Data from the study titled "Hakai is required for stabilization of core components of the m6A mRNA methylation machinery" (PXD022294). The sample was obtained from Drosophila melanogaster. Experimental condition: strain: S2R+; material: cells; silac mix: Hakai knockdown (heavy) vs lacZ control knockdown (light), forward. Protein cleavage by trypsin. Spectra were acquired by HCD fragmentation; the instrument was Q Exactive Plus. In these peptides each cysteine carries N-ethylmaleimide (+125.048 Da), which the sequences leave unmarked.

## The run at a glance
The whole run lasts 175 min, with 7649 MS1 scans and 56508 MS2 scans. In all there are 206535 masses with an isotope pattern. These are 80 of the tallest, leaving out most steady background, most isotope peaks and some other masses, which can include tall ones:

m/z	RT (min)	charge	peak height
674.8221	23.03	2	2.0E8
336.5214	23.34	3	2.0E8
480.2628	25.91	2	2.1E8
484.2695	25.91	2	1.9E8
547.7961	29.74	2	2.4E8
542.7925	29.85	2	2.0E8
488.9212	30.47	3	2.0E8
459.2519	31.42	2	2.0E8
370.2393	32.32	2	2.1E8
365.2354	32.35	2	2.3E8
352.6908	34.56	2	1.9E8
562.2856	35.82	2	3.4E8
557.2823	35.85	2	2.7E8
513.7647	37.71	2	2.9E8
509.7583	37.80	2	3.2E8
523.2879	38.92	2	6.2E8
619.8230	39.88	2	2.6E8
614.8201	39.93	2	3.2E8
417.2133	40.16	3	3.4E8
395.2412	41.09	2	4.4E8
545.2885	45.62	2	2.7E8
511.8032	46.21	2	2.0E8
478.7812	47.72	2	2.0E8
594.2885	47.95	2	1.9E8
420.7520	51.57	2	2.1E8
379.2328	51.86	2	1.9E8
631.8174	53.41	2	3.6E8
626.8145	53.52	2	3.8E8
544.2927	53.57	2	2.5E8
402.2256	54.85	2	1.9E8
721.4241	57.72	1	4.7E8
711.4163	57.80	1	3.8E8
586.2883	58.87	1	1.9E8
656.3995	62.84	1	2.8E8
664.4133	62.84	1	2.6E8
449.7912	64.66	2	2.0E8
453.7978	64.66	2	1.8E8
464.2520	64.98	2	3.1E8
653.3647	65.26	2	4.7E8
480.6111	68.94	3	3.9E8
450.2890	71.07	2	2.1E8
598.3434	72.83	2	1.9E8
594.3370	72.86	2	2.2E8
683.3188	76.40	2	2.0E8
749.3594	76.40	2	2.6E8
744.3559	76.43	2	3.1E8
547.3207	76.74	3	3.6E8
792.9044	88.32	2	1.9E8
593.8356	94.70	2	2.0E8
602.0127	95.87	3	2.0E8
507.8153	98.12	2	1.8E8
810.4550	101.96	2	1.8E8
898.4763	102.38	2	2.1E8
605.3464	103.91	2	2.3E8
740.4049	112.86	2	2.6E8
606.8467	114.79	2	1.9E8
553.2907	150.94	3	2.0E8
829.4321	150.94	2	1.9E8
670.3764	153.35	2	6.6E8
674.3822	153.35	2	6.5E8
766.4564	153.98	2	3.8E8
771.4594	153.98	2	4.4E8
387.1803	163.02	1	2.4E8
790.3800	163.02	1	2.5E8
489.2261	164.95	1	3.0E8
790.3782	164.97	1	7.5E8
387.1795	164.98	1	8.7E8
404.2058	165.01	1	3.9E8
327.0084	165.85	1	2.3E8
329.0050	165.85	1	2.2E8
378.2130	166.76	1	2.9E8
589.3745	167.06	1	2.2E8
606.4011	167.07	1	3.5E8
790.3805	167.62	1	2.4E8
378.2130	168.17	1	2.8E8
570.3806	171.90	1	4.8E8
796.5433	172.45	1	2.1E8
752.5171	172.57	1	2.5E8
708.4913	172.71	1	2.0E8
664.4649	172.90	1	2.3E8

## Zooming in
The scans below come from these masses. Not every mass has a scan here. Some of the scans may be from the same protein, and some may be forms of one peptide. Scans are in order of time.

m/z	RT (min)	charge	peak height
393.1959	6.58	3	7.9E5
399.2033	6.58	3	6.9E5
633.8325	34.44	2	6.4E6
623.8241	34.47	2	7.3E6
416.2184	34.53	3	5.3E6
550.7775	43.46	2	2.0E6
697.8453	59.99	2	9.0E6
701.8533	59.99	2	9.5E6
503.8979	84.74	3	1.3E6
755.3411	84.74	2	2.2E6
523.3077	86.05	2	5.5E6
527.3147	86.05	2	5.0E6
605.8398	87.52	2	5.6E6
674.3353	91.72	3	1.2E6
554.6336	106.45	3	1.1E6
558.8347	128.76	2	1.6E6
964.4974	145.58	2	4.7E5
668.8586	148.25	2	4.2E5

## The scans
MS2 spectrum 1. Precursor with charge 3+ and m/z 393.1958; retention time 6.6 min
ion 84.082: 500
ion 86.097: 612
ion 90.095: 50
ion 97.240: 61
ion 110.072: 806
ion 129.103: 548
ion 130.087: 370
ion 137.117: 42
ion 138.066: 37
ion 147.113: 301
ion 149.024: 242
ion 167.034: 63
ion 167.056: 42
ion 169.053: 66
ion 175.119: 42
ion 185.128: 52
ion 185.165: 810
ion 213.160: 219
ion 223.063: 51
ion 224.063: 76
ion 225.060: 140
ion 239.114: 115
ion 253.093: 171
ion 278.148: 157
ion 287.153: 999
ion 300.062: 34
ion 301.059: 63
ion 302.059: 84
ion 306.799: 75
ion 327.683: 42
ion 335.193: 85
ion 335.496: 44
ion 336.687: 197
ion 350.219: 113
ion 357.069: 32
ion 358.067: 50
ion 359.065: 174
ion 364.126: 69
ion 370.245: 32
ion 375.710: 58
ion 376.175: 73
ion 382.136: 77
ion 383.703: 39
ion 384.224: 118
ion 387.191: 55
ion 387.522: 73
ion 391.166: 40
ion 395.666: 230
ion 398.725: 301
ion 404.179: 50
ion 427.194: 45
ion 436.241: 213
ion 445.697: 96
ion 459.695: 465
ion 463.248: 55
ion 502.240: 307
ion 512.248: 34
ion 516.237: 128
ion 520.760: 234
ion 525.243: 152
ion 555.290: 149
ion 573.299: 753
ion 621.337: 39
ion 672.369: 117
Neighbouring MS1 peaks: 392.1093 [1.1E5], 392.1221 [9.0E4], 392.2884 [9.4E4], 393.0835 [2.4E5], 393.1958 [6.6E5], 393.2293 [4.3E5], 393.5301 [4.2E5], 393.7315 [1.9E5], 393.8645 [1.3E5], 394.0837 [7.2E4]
Best match: HDEHRDQLK, high
Labelled peaks:
K-NH3 immonium: 84.082
L/I immonium: 86.097
H immonium: 110.072
y1-H2O: 129.103
y1-NH3: 130.087
y1: 147.113
b2: 253.093
b3-H2O: 364.126
y3-H2O: 370.245
b3: 382.136
p-H2O³⁺: 387.191
p-NH3³⁺: 387.522
b6²⁺: 395.666
y6²⁺: 398.725
b7²⁺: 459.695
y7²⁺: 463.248
y8-NH3²⁺: 512.248
b8²⁺: 516.237
y8²⁺: 520.760

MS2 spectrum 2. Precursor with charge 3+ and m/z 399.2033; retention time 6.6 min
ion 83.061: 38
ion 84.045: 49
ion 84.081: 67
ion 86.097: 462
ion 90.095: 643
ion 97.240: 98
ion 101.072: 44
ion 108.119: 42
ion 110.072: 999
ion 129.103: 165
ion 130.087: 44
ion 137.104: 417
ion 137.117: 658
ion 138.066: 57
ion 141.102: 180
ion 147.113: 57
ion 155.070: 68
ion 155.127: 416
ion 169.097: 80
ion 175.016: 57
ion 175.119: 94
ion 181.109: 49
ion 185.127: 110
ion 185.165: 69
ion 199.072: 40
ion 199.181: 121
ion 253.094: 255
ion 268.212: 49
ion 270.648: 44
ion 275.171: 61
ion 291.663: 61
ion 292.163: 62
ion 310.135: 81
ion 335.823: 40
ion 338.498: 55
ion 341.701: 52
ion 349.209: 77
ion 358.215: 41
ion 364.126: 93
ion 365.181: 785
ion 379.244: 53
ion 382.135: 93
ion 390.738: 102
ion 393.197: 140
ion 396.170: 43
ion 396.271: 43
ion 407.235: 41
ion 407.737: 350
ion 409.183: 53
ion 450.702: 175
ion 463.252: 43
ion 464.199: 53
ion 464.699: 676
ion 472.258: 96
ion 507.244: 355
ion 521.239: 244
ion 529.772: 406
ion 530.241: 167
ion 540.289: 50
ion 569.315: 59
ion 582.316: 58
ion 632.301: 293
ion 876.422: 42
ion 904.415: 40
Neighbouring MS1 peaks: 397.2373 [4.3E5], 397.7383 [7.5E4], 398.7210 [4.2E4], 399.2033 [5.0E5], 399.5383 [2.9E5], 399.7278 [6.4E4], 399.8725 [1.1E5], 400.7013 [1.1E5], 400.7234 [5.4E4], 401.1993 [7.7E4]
Relative to scan 1, the neutral mass is about 18.02 Da heavier. The peaks in common include that scan's b2 and b3. Shifted by that mass, divided by the ion's charge: that scan's y6²⁺ to 407.737, y7²⁺ to 472.258, y8²⁺ to 529.772.
Best match: HDEHR(+10.01)DQLK(+8.01), high
Labelled peaks:
E-H2O immonium: 84.045
L/I immonium: 86.097
Q immonium: 101.072
H immonium: 110.072
y1-H2O: 137.117
y1: 155.127
b2: 253.094
y2: 268.212
b3-H2O: 364.126
y3-NH3: 379.244
b3: 382.135
p-H2O³⁺: 393.197
y3: 396.271
y6²⁺: 407.737
y7-H2O²⁺: 463.252
b7²⁺: 464.699
y7²⁺: 472.258
b8²⁺: 521.239
y8²⁺: 529.772

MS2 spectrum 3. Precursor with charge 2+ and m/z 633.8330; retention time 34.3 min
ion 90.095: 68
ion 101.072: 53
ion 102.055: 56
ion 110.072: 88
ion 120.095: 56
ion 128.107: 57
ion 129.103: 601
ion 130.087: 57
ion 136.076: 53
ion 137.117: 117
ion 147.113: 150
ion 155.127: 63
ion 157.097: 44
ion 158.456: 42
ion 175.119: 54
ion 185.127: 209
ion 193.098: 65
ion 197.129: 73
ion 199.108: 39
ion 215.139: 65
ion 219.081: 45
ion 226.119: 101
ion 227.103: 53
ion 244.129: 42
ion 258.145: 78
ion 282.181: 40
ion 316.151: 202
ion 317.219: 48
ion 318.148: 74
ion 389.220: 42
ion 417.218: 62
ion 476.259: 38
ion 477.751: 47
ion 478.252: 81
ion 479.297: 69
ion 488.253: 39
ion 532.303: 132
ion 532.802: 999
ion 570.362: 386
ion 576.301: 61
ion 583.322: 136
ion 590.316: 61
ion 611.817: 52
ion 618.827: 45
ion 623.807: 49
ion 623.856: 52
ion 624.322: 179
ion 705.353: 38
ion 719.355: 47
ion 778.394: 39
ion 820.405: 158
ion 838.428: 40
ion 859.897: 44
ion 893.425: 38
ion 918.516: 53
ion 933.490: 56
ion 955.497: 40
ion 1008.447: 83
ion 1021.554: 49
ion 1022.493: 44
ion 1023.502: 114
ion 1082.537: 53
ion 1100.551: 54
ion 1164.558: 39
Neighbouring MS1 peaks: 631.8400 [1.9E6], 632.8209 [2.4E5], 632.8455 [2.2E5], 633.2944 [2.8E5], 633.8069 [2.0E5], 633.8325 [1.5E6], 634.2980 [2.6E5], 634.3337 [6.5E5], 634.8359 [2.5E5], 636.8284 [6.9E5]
Best match: SDLLTEEQR(+10.01)R(+10.01), high
Labelled peaks:
Q immonium: 101.072
E immonium: 102.055
y1: 185.127
b3: 316.151
y7²⁺: 476.259
y3: 479.297
y8²⁺: 532.802
y9²⁺: 590.316
y6: 838.428
b9: 1082.537

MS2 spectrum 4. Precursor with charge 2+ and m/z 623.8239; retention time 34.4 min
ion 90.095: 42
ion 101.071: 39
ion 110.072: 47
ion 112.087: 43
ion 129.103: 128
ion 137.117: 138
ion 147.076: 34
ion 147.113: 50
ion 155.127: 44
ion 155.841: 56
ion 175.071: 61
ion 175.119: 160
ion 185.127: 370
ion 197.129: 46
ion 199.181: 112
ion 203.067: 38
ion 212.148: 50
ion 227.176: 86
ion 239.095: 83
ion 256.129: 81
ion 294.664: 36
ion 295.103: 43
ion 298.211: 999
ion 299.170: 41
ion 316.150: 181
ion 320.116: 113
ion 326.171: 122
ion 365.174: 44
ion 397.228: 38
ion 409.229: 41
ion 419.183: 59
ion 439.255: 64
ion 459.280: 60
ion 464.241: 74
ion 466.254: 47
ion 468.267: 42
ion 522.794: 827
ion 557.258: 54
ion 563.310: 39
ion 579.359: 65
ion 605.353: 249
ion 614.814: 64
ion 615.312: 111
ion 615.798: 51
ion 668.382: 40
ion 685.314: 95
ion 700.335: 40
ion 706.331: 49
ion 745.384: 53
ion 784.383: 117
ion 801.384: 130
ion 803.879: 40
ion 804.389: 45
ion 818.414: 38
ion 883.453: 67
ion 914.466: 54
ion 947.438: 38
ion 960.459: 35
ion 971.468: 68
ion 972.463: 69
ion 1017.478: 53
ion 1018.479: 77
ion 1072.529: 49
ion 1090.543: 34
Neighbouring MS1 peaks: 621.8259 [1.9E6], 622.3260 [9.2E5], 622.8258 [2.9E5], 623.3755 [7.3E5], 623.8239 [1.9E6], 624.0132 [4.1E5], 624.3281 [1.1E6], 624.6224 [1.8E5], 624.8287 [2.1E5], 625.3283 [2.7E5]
Relative to scan 3, this peptide measures about 20.02 Da lighter. Recurring here: scan 3's b3. Moved by the same mass, divided by the ion's charge: that scan's y3 to 459.280, y6 to 818.414, y7²⁺ to 466.254, y8²⁺ to 522.794.
Best match: SDLLTEEQRR, high
Labelled peaks:
Q immonium: 101.071
R-NH3 immonium: 112.087
a2: 175.071
y1: 175.119
b2: 203.067
b3: 316.150
y3: 459.280
y7²⁺: 466.254
y8²⁺: 522.794
p-H2O²⁺: 614.814
p-NH3²⁺: 615.312
y5-NH3: 700.335
y6-NH3: 801.384
y6: 818.414
y7-NH3: 914.466
b9: 1072.529

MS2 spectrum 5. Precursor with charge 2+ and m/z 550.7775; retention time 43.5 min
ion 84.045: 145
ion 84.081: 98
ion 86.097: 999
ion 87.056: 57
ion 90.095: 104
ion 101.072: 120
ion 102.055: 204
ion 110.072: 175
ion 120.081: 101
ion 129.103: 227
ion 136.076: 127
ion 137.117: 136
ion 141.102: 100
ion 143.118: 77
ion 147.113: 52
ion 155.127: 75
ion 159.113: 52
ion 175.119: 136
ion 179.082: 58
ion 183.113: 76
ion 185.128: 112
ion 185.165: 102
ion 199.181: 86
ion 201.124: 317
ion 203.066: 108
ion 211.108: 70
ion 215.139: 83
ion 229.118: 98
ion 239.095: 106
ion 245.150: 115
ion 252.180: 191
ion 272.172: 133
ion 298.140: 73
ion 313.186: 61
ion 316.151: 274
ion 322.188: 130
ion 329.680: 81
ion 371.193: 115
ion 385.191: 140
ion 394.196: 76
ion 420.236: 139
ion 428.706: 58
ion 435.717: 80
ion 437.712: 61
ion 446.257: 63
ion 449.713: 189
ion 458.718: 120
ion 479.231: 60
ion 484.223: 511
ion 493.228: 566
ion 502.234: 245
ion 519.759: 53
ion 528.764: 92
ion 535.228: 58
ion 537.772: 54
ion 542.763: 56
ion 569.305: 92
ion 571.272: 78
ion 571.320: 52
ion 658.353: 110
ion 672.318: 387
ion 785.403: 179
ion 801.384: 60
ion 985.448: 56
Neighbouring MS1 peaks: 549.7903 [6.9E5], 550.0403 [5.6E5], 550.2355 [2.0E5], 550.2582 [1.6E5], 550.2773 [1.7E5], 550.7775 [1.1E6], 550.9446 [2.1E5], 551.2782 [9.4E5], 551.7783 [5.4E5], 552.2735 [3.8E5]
Compared with scan 3, this peptide measures about 166.11 Da lighter. Recurring here: that scan's b3 and y1. Shifted by that mass: scan 3's y3 to 313.186 (y2 here), y6 to 672.318 (y5 here).
Best match: SDLLTEEQR(+10.01), high
Labelled peaks:
E-H2O immonium: 84.045
L/I immonium: 86.097
Q immonium: 101.072
E immonium: 102.055
y1: 185.128
b2: 203.066
b3-H2O: 298.140
y2: 313.186
b3: 316.151
y4: 571.272
y5: 672.318
y6: 785.403

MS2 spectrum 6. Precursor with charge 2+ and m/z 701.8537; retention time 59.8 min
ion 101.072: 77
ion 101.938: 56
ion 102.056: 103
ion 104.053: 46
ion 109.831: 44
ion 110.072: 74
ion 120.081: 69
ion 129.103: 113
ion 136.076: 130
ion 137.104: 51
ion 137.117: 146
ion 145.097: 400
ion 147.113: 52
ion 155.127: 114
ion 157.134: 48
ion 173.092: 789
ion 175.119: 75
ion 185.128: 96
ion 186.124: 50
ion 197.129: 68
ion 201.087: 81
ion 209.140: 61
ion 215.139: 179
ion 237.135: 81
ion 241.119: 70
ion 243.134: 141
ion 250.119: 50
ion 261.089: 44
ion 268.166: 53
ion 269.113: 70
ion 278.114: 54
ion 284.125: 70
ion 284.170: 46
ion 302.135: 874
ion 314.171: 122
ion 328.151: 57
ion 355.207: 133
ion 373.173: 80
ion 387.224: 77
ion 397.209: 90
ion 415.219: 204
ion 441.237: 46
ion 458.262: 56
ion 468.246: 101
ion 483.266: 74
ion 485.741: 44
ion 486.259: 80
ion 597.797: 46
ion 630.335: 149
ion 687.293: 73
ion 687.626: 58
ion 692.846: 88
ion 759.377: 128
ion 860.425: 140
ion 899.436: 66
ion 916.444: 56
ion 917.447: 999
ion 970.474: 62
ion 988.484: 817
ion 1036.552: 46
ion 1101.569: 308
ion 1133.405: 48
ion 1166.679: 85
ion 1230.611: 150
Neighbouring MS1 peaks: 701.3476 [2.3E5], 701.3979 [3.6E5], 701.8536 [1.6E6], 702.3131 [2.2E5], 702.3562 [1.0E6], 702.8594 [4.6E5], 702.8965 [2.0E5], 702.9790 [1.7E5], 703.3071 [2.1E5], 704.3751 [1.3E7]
Best match: TAELAGTEFQAEK(+8.01), high
Labelled peaks:
Q immonium: 101.072
E immonium: 102.056
F immonium: 120.081
y1-H2O: 137.117
a2: 145.097
y1: 155.127
int(LA-CO): 157.134
b2: 173.092
int(LA): 185.128
int(AE): 201.087
int(EL-CO): 215.139
int(EL): 243.134
b3-H2O: 284.125
y2: 284.170
b3: 302.135
int(AEL): 314.171
y3: 355.207
a4: 387.224
b4-H2O: 397.209
b4: 415.219
a5: 458.262
b5-H2O: 468.246
y4: 483.266
y9-H2O²⁺: 485.741
b5: 486.259
y5: 630.335
p-H2O²⁺: 692.846
y6: 759.377
y7: 860.425
y8-H2O: 899.436
y8: 917.447
y9-H2O: 970.474
y9: 988.484
y10: 1101.569
y11: 1230.611

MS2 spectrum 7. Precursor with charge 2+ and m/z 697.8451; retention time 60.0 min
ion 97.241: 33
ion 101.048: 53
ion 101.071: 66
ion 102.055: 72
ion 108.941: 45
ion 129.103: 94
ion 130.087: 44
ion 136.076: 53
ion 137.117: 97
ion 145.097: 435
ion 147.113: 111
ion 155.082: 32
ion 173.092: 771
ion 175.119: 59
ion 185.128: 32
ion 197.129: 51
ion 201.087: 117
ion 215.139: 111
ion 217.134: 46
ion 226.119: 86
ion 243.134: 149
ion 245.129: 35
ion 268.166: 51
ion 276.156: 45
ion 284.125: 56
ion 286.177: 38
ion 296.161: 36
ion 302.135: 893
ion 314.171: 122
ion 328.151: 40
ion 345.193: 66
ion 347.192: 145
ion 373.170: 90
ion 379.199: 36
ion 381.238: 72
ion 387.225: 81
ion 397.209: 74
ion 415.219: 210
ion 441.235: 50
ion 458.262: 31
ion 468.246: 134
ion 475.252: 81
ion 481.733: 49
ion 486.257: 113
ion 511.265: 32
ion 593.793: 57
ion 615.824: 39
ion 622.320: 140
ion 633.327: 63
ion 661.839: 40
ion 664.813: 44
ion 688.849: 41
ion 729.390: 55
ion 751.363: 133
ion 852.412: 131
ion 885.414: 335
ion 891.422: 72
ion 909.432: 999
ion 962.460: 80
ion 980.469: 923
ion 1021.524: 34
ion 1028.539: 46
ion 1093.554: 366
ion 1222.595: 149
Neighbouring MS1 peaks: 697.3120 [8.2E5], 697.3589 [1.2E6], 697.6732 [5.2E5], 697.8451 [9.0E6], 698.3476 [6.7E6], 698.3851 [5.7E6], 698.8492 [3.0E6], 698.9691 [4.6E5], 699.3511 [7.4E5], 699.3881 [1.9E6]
Against scan 6, the neutral mass is about 8.02 Da lighter. Shared peaks include scan 6's b2, b3, b4 and b5. Moved by the same mass: scan 6's y1 to 147.113, y2 to 276.156, y3 to 347.192, y4 to 475.252, y5 to 622.320.
Best match: TAELAGTEFQAEK, high
Labelled peaks:
Q immonium: 101.071
E immonium: 102.055
y1-H2O: 129.103
y1-NH3: 130.087
a2: 145.097
y1: 147.113
b2-H2O: 155.082
b2: 173.092
int(LA): 185.128
int(AE): 201.087
int(EL-CO): 215.139
int(EL): 243.134
y2: 276.156
b3-H2O: 284.125
int(AEL-H2O): 296.161
b3: 302.135
int(AEL): 314.171
y3: 347.192
a4: 387.225
b4-H2O: 397.209
b4: 415.219
a5: 458.262
b5-H2O: 468.246
y4: 475.252
y9-H2O²⁺: 481.733
b5: 486.257
y5: 622.320
y6: 751.363
y7: 852.412
y8-H2O: 891.422
y8: 909.432
y9-H2O: 962.460
y9: 980.469
y10: 1093.554
y11: 1222.595

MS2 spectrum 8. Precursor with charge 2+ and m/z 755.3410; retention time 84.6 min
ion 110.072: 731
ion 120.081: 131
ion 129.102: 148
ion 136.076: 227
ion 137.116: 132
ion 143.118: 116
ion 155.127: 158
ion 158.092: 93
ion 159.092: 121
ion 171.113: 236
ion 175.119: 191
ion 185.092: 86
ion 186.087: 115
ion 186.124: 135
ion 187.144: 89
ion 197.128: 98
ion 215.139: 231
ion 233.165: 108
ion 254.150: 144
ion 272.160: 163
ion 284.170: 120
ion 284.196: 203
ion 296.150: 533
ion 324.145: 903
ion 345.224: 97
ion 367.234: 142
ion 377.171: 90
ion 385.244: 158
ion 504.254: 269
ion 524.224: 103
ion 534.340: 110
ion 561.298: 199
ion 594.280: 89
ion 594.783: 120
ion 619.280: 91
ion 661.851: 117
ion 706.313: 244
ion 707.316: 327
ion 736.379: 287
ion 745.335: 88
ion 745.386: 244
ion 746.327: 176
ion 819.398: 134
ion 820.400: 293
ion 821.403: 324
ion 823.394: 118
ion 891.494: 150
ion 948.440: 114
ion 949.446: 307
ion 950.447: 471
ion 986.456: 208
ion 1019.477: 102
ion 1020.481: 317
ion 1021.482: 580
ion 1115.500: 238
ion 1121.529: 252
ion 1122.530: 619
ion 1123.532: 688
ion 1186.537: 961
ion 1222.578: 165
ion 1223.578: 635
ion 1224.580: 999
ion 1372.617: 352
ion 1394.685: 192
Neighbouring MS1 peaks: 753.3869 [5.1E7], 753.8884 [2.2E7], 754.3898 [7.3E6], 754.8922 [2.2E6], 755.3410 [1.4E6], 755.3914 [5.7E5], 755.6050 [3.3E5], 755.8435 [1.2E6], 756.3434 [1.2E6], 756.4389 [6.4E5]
Best match: HWAEYFDSEGIR, high
Labelled peaks:
H immonium: 110.072
F immonium: 120.081
Y immonium: 136.076
y1-NH3: 158.092
W immonium: 159.092
y1: 175.119
a2: 296.150
b2: 324.145
y3: 345.224
b3-H2O: 377.171
b4: 524.224
y5: 561.298
y7: 823.394
y8: 986.456
y9: 1115.500
y10: 1186.537
y11: 1372.617

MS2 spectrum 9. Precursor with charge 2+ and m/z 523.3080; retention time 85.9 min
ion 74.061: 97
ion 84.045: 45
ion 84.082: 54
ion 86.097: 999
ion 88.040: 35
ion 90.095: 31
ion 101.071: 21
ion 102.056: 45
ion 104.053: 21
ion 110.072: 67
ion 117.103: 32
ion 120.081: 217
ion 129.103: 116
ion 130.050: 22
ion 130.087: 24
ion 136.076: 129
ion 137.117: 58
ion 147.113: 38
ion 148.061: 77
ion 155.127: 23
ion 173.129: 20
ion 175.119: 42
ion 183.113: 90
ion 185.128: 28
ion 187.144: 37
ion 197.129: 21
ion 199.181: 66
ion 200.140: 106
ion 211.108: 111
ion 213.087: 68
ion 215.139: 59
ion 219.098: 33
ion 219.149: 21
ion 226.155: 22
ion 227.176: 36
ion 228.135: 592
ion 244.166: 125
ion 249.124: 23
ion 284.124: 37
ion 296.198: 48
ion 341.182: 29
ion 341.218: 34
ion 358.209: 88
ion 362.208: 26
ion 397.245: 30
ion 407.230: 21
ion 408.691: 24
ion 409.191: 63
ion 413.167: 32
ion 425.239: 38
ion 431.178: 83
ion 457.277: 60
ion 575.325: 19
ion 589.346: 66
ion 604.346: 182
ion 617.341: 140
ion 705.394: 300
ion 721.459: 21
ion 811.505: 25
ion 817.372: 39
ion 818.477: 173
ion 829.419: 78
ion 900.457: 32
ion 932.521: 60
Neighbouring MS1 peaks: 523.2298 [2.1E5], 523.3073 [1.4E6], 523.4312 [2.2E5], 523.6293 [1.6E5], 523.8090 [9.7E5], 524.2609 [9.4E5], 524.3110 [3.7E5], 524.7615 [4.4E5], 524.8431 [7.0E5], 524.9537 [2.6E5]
Best match: LNITFVNPK, high
Labelled peaks:
T immonium: 74.061
K-NH3 immonium: 84.082
L/I immonium: 86.097
F immonium: 120.081
y1-H2O: 129.103
y1-NH3: 130.087
y1: 147.113
int(IT-CO): 187.144
int(IT-H2O): 197.129
a2: 200.140
b2-NH3: 211.108
int(IT): 215.139
y2-H2O: 226.155
b2: 228.135
y2: 244.166
int(TF): 249.124
y3-NH3: 341.182
b3: 341.218
y3: 358.209
int(ITF): 362.208
b4-NH3: 425.239
y4: 457.277
y5: 604.346
y6: 705.394
y7: 818.477
y8: 932.521

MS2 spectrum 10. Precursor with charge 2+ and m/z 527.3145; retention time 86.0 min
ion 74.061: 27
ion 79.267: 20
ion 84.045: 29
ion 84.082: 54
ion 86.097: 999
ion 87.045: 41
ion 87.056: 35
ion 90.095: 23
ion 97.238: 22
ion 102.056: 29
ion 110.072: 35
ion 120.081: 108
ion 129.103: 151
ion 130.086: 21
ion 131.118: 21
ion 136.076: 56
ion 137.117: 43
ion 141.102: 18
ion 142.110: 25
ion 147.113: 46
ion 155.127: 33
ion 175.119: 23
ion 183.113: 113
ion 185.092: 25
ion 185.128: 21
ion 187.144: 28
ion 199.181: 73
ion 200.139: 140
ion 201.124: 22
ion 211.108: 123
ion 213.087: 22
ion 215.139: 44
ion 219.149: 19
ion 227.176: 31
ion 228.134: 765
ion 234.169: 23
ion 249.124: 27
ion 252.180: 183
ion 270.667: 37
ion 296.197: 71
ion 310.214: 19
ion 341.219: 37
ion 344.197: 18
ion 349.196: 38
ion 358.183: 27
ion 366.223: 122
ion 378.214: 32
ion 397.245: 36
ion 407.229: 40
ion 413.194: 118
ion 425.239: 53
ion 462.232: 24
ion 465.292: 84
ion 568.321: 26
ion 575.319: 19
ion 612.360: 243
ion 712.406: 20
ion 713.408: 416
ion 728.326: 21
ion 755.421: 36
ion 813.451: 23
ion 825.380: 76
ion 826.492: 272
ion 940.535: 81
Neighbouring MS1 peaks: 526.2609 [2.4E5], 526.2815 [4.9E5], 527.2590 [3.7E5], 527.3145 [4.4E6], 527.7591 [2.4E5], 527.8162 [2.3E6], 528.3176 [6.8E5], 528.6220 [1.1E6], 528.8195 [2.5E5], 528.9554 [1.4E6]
Against scan 9, the neutral mass is about 8.01 Da heavier. Shared peaks include scan 9's b2 and b3. Shifted by that mass: that scan's y1 to 155.127, y2 to 252.180, y3 to 366.223, y4 to 465.292, y5 to 612.360.
Best match: LNITFVNPK(+8.01), high
Labelled peaks:
T immonium: 74.061
L/I immonium: 86.097
N immonium: 87.056
F immonium: 120.081
y1-H2O: 137.117
y1: 155.127
int(IT-CO): 187.144
a2: 200.139
b2-NH3: 211.108
int(IT): 215.139
b2: 228.134
y2-H2O: 234.169
int(TF): 249.124
y2: 252.180
b3: 341.219
y3-NH3: 349.196
y3: 366.223
b4-NH3: 425.239
int(TFVN): 462.232
y4: 465.292
y5: 612.360
y6: 713.408
y7: 826.492
y8: 940.535

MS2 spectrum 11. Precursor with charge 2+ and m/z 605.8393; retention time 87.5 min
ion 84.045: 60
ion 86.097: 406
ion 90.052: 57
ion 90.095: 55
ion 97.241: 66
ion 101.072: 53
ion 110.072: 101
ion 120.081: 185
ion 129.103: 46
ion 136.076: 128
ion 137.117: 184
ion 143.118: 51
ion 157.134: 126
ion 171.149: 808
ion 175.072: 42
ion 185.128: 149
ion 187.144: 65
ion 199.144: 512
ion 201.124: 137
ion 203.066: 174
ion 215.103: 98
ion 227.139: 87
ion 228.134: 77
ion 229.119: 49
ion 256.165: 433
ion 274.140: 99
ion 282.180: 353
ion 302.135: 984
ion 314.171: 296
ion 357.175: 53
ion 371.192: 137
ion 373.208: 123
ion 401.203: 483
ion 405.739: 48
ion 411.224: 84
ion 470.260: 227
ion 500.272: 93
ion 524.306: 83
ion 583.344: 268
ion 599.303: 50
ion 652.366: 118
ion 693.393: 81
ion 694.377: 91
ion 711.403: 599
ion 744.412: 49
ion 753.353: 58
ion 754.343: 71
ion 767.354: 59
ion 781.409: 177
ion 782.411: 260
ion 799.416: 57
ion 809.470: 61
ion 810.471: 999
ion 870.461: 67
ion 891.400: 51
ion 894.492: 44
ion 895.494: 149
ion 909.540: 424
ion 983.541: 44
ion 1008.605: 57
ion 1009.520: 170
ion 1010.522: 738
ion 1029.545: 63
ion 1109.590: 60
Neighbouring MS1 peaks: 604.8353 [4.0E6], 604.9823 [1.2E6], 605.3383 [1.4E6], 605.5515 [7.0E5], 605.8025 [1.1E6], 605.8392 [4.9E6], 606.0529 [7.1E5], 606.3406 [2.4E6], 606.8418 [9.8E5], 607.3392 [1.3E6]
Best match: SDVVVQIVDAR(+10.01), high
Labelled peaks:
Q-NH3 immonium: 84.045
L/I immonium: 86.097
Q immonium: 101.072
int(VV-CO): 171.149
a2: 175.072
y1: 185.128
int(VV): 199.144
b2: 203.066
int(DV): 215.103
int(VQ): 228.134
y2: 256.165
a3: 274.140
b3: 302.135
int(DVV): 314.171
y3: 371.192
a4: 373.208
b4: 401.203
y7²⁺: 405.739
y4: 470.260
b5: 500.272
y5: 583.344
y6-H2O: 693.393
y6-NH3: 694.377
y6: 711.403
y7: 810.471
y8: 909.540
y9: 1008.605
b10-NH3: 1009.520

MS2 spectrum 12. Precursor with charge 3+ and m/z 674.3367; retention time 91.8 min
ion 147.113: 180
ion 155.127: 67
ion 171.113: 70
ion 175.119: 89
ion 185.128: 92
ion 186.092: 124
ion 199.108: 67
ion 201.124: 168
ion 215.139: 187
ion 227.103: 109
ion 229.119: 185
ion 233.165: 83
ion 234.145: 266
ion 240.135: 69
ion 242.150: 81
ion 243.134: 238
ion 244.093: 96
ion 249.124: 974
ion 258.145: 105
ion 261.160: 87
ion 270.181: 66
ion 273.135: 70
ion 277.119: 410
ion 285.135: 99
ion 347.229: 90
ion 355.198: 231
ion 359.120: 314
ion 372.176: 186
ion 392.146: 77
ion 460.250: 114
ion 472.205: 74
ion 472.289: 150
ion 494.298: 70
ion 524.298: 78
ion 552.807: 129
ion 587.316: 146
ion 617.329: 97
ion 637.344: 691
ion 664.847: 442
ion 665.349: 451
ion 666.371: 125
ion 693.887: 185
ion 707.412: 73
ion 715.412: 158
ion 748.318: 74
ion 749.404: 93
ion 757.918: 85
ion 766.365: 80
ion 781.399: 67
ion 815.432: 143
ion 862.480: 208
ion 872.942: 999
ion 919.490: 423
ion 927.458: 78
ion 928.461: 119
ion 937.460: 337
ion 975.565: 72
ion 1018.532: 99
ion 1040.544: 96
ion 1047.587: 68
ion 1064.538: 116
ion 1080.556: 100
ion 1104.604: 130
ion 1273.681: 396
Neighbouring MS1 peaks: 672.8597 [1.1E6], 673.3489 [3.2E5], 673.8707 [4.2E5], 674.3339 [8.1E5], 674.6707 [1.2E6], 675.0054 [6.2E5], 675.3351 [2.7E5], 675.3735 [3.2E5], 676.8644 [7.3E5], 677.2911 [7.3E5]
Best match: FEDDQLPEKPDNVFISK, high
Labelled peaks:
y1: 147.113
int(PE-CO): 199.108
int(IS): 201.124
int(PE): 227.103
int(FI-CO): 233.165
y2: 234.145
int(EK-H2O): 240.135
int(QL): 242.150
int(DQ): 244.093
a2: 249.124
int(EK): 258.145
int(FI): 261.160
b2: 277.119
y3: 347.229
int(PEK): 355.198
int(DDQ): 359.120
b3: 392.146
y8²⁺: 460.250
int(DDQL): 472.205
y4: 494.298
y9²⁺: 524.298
y11²⁺: 637.344
y12²⁺: 693.887
y6: 707.412
b6: 748.318
y13-NH3²⁺: 749.404
y13²⁺: 757.918
y14²⁺: 815.432
y15²⁺: 872.942
y8: 919.490
y16-H2O²⁺: 928.461
y16²⁺: 937.460
y9: 1047.587
y11: 1273.681

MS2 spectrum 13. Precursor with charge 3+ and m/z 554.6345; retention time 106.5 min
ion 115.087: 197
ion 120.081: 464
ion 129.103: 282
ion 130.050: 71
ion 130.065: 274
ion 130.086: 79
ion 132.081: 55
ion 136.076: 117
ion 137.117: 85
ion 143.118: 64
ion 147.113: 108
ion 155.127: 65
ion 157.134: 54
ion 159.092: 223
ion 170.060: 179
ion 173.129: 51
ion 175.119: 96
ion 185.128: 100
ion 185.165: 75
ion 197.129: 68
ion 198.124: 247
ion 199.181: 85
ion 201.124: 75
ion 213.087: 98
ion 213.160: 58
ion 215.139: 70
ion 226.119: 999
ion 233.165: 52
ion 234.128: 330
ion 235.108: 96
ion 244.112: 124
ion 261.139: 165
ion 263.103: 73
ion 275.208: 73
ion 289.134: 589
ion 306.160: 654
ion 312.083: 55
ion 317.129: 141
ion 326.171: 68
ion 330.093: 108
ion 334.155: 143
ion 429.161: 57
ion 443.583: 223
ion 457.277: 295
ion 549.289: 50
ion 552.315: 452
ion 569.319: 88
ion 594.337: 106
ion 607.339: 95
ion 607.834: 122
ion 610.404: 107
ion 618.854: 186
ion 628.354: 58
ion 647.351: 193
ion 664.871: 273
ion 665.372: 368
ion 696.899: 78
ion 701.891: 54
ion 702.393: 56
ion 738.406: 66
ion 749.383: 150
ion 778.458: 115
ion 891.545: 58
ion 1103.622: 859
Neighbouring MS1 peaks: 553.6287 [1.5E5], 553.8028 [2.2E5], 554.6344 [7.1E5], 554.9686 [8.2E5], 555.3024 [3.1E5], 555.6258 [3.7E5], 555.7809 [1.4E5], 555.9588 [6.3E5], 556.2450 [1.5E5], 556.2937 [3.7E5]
Best match: WFPQPDILAHPNVK, high
Labelled peaks:
F immonium: 120.081
y1-H2O: 129.103
y1-NH3: 130.086
y1: 147.113
int(LA-CO): 157.134
W immonium: 159.092
int(LA): 185.128
int(PQ-CO): 198.124
int(PD): 213.087
int(PQ): 226.119
a2: 306.160
int(PDI): 326.171
b2: 334.155
y12³⁺: 443.583
y4: 457.277
y10²⁺: 552.315
y5: 594.337
y11-H2O²⁺: 607.339
y11-NH3²⁺: 607.834
int(PDILAH): 647.351
y12²⁺: 664.871
y6: 665.372
y13²⁺: 738.406
b13-H2O²⁺: 749.383
y7: 778.458
y8: 891.545
y10: 1103.622

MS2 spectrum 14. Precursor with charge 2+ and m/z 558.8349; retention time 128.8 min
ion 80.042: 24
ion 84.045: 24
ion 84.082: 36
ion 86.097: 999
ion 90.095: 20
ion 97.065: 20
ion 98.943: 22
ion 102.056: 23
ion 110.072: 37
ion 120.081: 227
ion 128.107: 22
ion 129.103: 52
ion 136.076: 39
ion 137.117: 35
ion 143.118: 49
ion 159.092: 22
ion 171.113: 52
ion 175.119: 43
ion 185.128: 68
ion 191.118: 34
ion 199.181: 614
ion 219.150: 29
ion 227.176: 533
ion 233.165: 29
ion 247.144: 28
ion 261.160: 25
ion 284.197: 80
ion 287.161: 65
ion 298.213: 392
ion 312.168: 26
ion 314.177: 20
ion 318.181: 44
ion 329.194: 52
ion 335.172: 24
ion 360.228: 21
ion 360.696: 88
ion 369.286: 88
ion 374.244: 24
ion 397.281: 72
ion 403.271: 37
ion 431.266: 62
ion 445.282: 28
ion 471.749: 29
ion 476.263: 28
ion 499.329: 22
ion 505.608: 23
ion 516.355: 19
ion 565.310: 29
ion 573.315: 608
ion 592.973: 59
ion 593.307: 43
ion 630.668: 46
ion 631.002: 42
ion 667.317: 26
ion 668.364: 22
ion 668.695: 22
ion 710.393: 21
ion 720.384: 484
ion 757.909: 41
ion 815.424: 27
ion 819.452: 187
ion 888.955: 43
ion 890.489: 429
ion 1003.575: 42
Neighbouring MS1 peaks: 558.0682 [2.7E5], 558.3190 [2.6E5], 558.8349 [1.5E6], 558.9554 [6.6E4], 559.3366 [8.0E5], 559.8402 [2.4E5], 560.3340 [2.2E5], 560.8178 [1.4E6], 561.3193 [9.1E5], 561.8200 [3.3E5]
Best match: ILAVFPFPGR, high
Labelled peaks:
L/I immonium: 86.097
F immonium: 120.081
int(AV-CO): 143.118
int(AV): 171.113
y1: 175.119
int(LA): 185.128
a2: 199.181
int(VF-CO): 219.150
b2: 227.176
int(VF): 247.144
int(LAV): 284.197
y5²⁺: 287.161
b3: 298.213
y3-NH3: 312.168
int(AVF): 318.181
y3: 329.194
y6²⁺: 360.696
a4: 369.286
b4: 397.281
int(LAVF): 431.266
y4: 476.263
y5: 573.315
y6: 720.384
y7: 819.452
y8: 890.489
y9: 1003.575

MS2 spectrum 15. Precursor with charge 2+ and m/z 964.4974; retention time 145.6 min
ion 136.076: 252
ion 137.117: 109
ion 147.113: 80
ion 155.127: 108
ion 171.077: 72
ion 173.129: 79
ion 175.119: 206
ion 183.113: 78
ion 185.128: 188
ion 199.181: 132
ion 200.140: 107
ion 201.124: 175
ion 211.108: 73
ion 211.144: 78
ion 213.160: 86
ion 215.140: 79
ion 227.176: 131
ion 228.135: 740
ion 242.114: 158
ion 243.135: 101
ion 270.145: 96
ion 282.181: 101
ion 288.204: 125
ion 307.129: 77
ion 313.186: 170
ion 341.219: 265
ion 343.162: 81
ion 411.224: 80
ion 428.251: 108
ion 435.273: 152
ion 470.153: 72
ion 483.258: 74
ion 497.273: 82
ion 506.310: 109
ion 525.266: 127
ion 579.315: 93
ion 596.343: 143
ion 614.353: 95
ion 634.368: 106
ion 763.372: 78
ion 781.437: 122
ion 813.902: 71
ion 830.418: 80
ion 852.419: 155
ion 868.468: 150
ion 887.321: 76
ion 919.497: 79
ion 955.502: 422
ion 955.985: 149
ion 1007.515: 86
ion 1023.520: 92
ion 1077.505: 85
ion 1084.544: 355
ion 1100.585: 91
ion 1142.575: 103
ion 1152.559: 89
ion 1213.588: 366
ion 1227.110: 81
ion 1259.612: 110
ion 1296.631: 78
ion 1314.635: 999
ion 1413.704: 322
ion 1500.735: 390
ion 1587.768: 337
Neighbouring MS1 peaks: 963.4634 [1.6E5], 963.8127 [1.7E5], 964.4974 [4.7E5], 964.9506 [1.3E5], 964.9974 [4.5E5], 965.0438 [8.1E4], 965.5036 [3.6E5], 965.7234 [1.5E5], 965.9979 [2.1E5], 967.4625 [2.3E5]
Best match: LNLSSVTEESSFQAFLR, high
Labelled peaks:
int(LS-CO): 173.129
y1: 175.119
int(LS-H2O): 183.113
a2: 200.140
int(LS): 201.124
b2-NH3: 211.108
b2: 228.135
y2: 288.204
b3: 341.219
b4-NH3: 411.224
b4: 428.251
y3: 435.273
b5-H2O: 497.273
y4: 506.310
b6-H2O: 596.343
b6: 614.353
y5: 634.368
y6: 781.437
y7: 868.468
y8: 955.502
p-NH3²⁺: 955.985
y9: 1084.544
y10: 1213.588
y11-H2O: 1296.631
y11: 1314.635
y12: 1413.704
y13: 1500.735
y14: 1587.768

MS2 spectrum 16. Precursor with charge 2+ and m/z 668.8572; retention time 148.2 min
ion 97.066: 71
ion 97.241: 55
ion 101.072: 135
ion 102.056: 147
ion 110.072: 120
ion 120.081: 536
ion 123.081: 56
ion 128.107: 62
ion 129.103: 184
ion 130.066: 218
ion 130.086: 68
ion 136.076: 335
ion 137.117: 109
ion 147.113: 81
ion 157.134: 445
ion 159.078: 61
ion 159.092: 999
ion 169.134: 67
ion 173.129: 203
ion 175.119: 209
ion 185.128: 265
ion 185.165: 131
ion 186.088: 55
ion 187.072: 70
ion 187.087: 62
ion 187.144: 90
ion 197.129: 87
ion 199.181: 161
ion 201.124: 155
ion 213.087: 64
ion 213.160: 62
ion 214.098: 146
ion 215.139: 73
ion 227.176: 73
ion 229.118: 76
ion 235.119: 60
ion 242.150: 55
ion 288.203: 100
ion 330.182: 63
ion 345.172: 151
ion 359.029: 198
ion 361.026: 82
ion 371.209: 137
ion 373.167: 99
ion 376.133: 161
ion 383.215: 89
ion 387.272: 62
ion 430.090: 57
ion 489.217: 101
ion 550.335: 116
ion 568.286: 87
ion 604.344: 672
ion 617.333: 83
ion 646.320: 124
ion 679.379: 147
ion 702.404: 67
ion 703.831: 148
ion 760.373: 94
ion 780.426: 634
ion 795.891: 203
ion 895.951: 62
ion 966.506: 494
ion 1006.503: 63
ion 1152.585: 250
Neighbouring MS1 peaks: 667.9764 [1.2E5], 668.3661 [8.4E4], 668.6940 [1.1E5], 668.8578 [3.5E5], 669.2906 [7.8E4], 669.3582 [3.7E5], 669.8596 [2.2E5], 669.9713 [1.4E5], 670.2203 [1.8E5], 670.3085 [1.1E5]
Best match: AIWWTEYVLR, high
Labelled peaks:
E immonium: 102.056
Y immonium: 136.076
a2: 157.134
W immonium: 159.092
y1: 175.119
b2: 185.128
int(VL-CO): 185.165
int(VL): 213.160
y2: 288.203
int(WW-CO): 345.172
b3: 371.209
int(WW): 373.167
y3: 387.272
y4: 550.335
y8-NH3²⁺: 568.286
y5: 679.379
y6: 780.426
y7: 966.506
y8: 1152.585

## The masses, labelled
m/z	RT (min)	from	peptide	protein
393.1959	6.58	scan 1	HDEHRDQLK	Ns3
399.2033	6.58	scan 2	HDEHR(+10.01)DQLK(+8.01)	Ns3
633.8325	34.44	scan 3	SDLLTEEQR(+10.01)R(+10.01)	Ns3
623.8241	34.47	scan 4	SDLLTEEQRR	Ns3
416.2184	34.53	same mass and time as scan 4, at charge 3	SDLLTEEQRR	Ns3
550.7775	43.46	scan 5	SDLLTEEQR(+10.01)	Ns3
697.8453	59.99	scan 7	TAELAGTEFQAEK	Ns3
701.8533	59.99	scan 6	TAELAGTEFQAEK(+8.01)	Ns3
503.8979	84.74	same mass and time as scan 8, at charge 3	HWAEYFDSEGIR	Ns3
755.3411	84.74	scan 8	HWAEYFDSEGIR	Ns3
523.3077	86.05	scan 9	LNITFVNPK	Ns3
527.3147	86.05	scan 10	LNITFVNPK(+8.01)	Ns3
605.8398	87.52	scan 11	SDVVVQIVDAR(+10.01)	Ns3
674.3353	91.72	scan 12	FEDDQLPEKPDNVFISK	Ugt35A1
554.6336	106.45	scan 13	WFPQPDILAHPNVK	Ugt35A1
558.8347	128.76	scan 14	ILAVFPFPGR	Ugt35A1
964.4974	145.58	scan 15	LNLSSVTEESSFQAFLR	Ns3
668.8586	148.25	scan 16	AIWWTEYVLR	Ugt35A1

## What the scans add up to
- Scans 1, 2, 3, 4, 5, 6, 7, 8, 9, 10, 11 and 15: 8 peptides of Large subunit GTPase 1 homolog (Ns3, Q9W590). These scans cover residues 49-87, 105-113, 175-185 and 215-236 of its 606 residues.
- Scans 12, 13, 14 and 16: 4 peptides of UDP-glycosyltransferase (Ugt35A1, Q9XYN4). These scans cover residues 34-43, 337-367 and 458-467 of its 537 residues.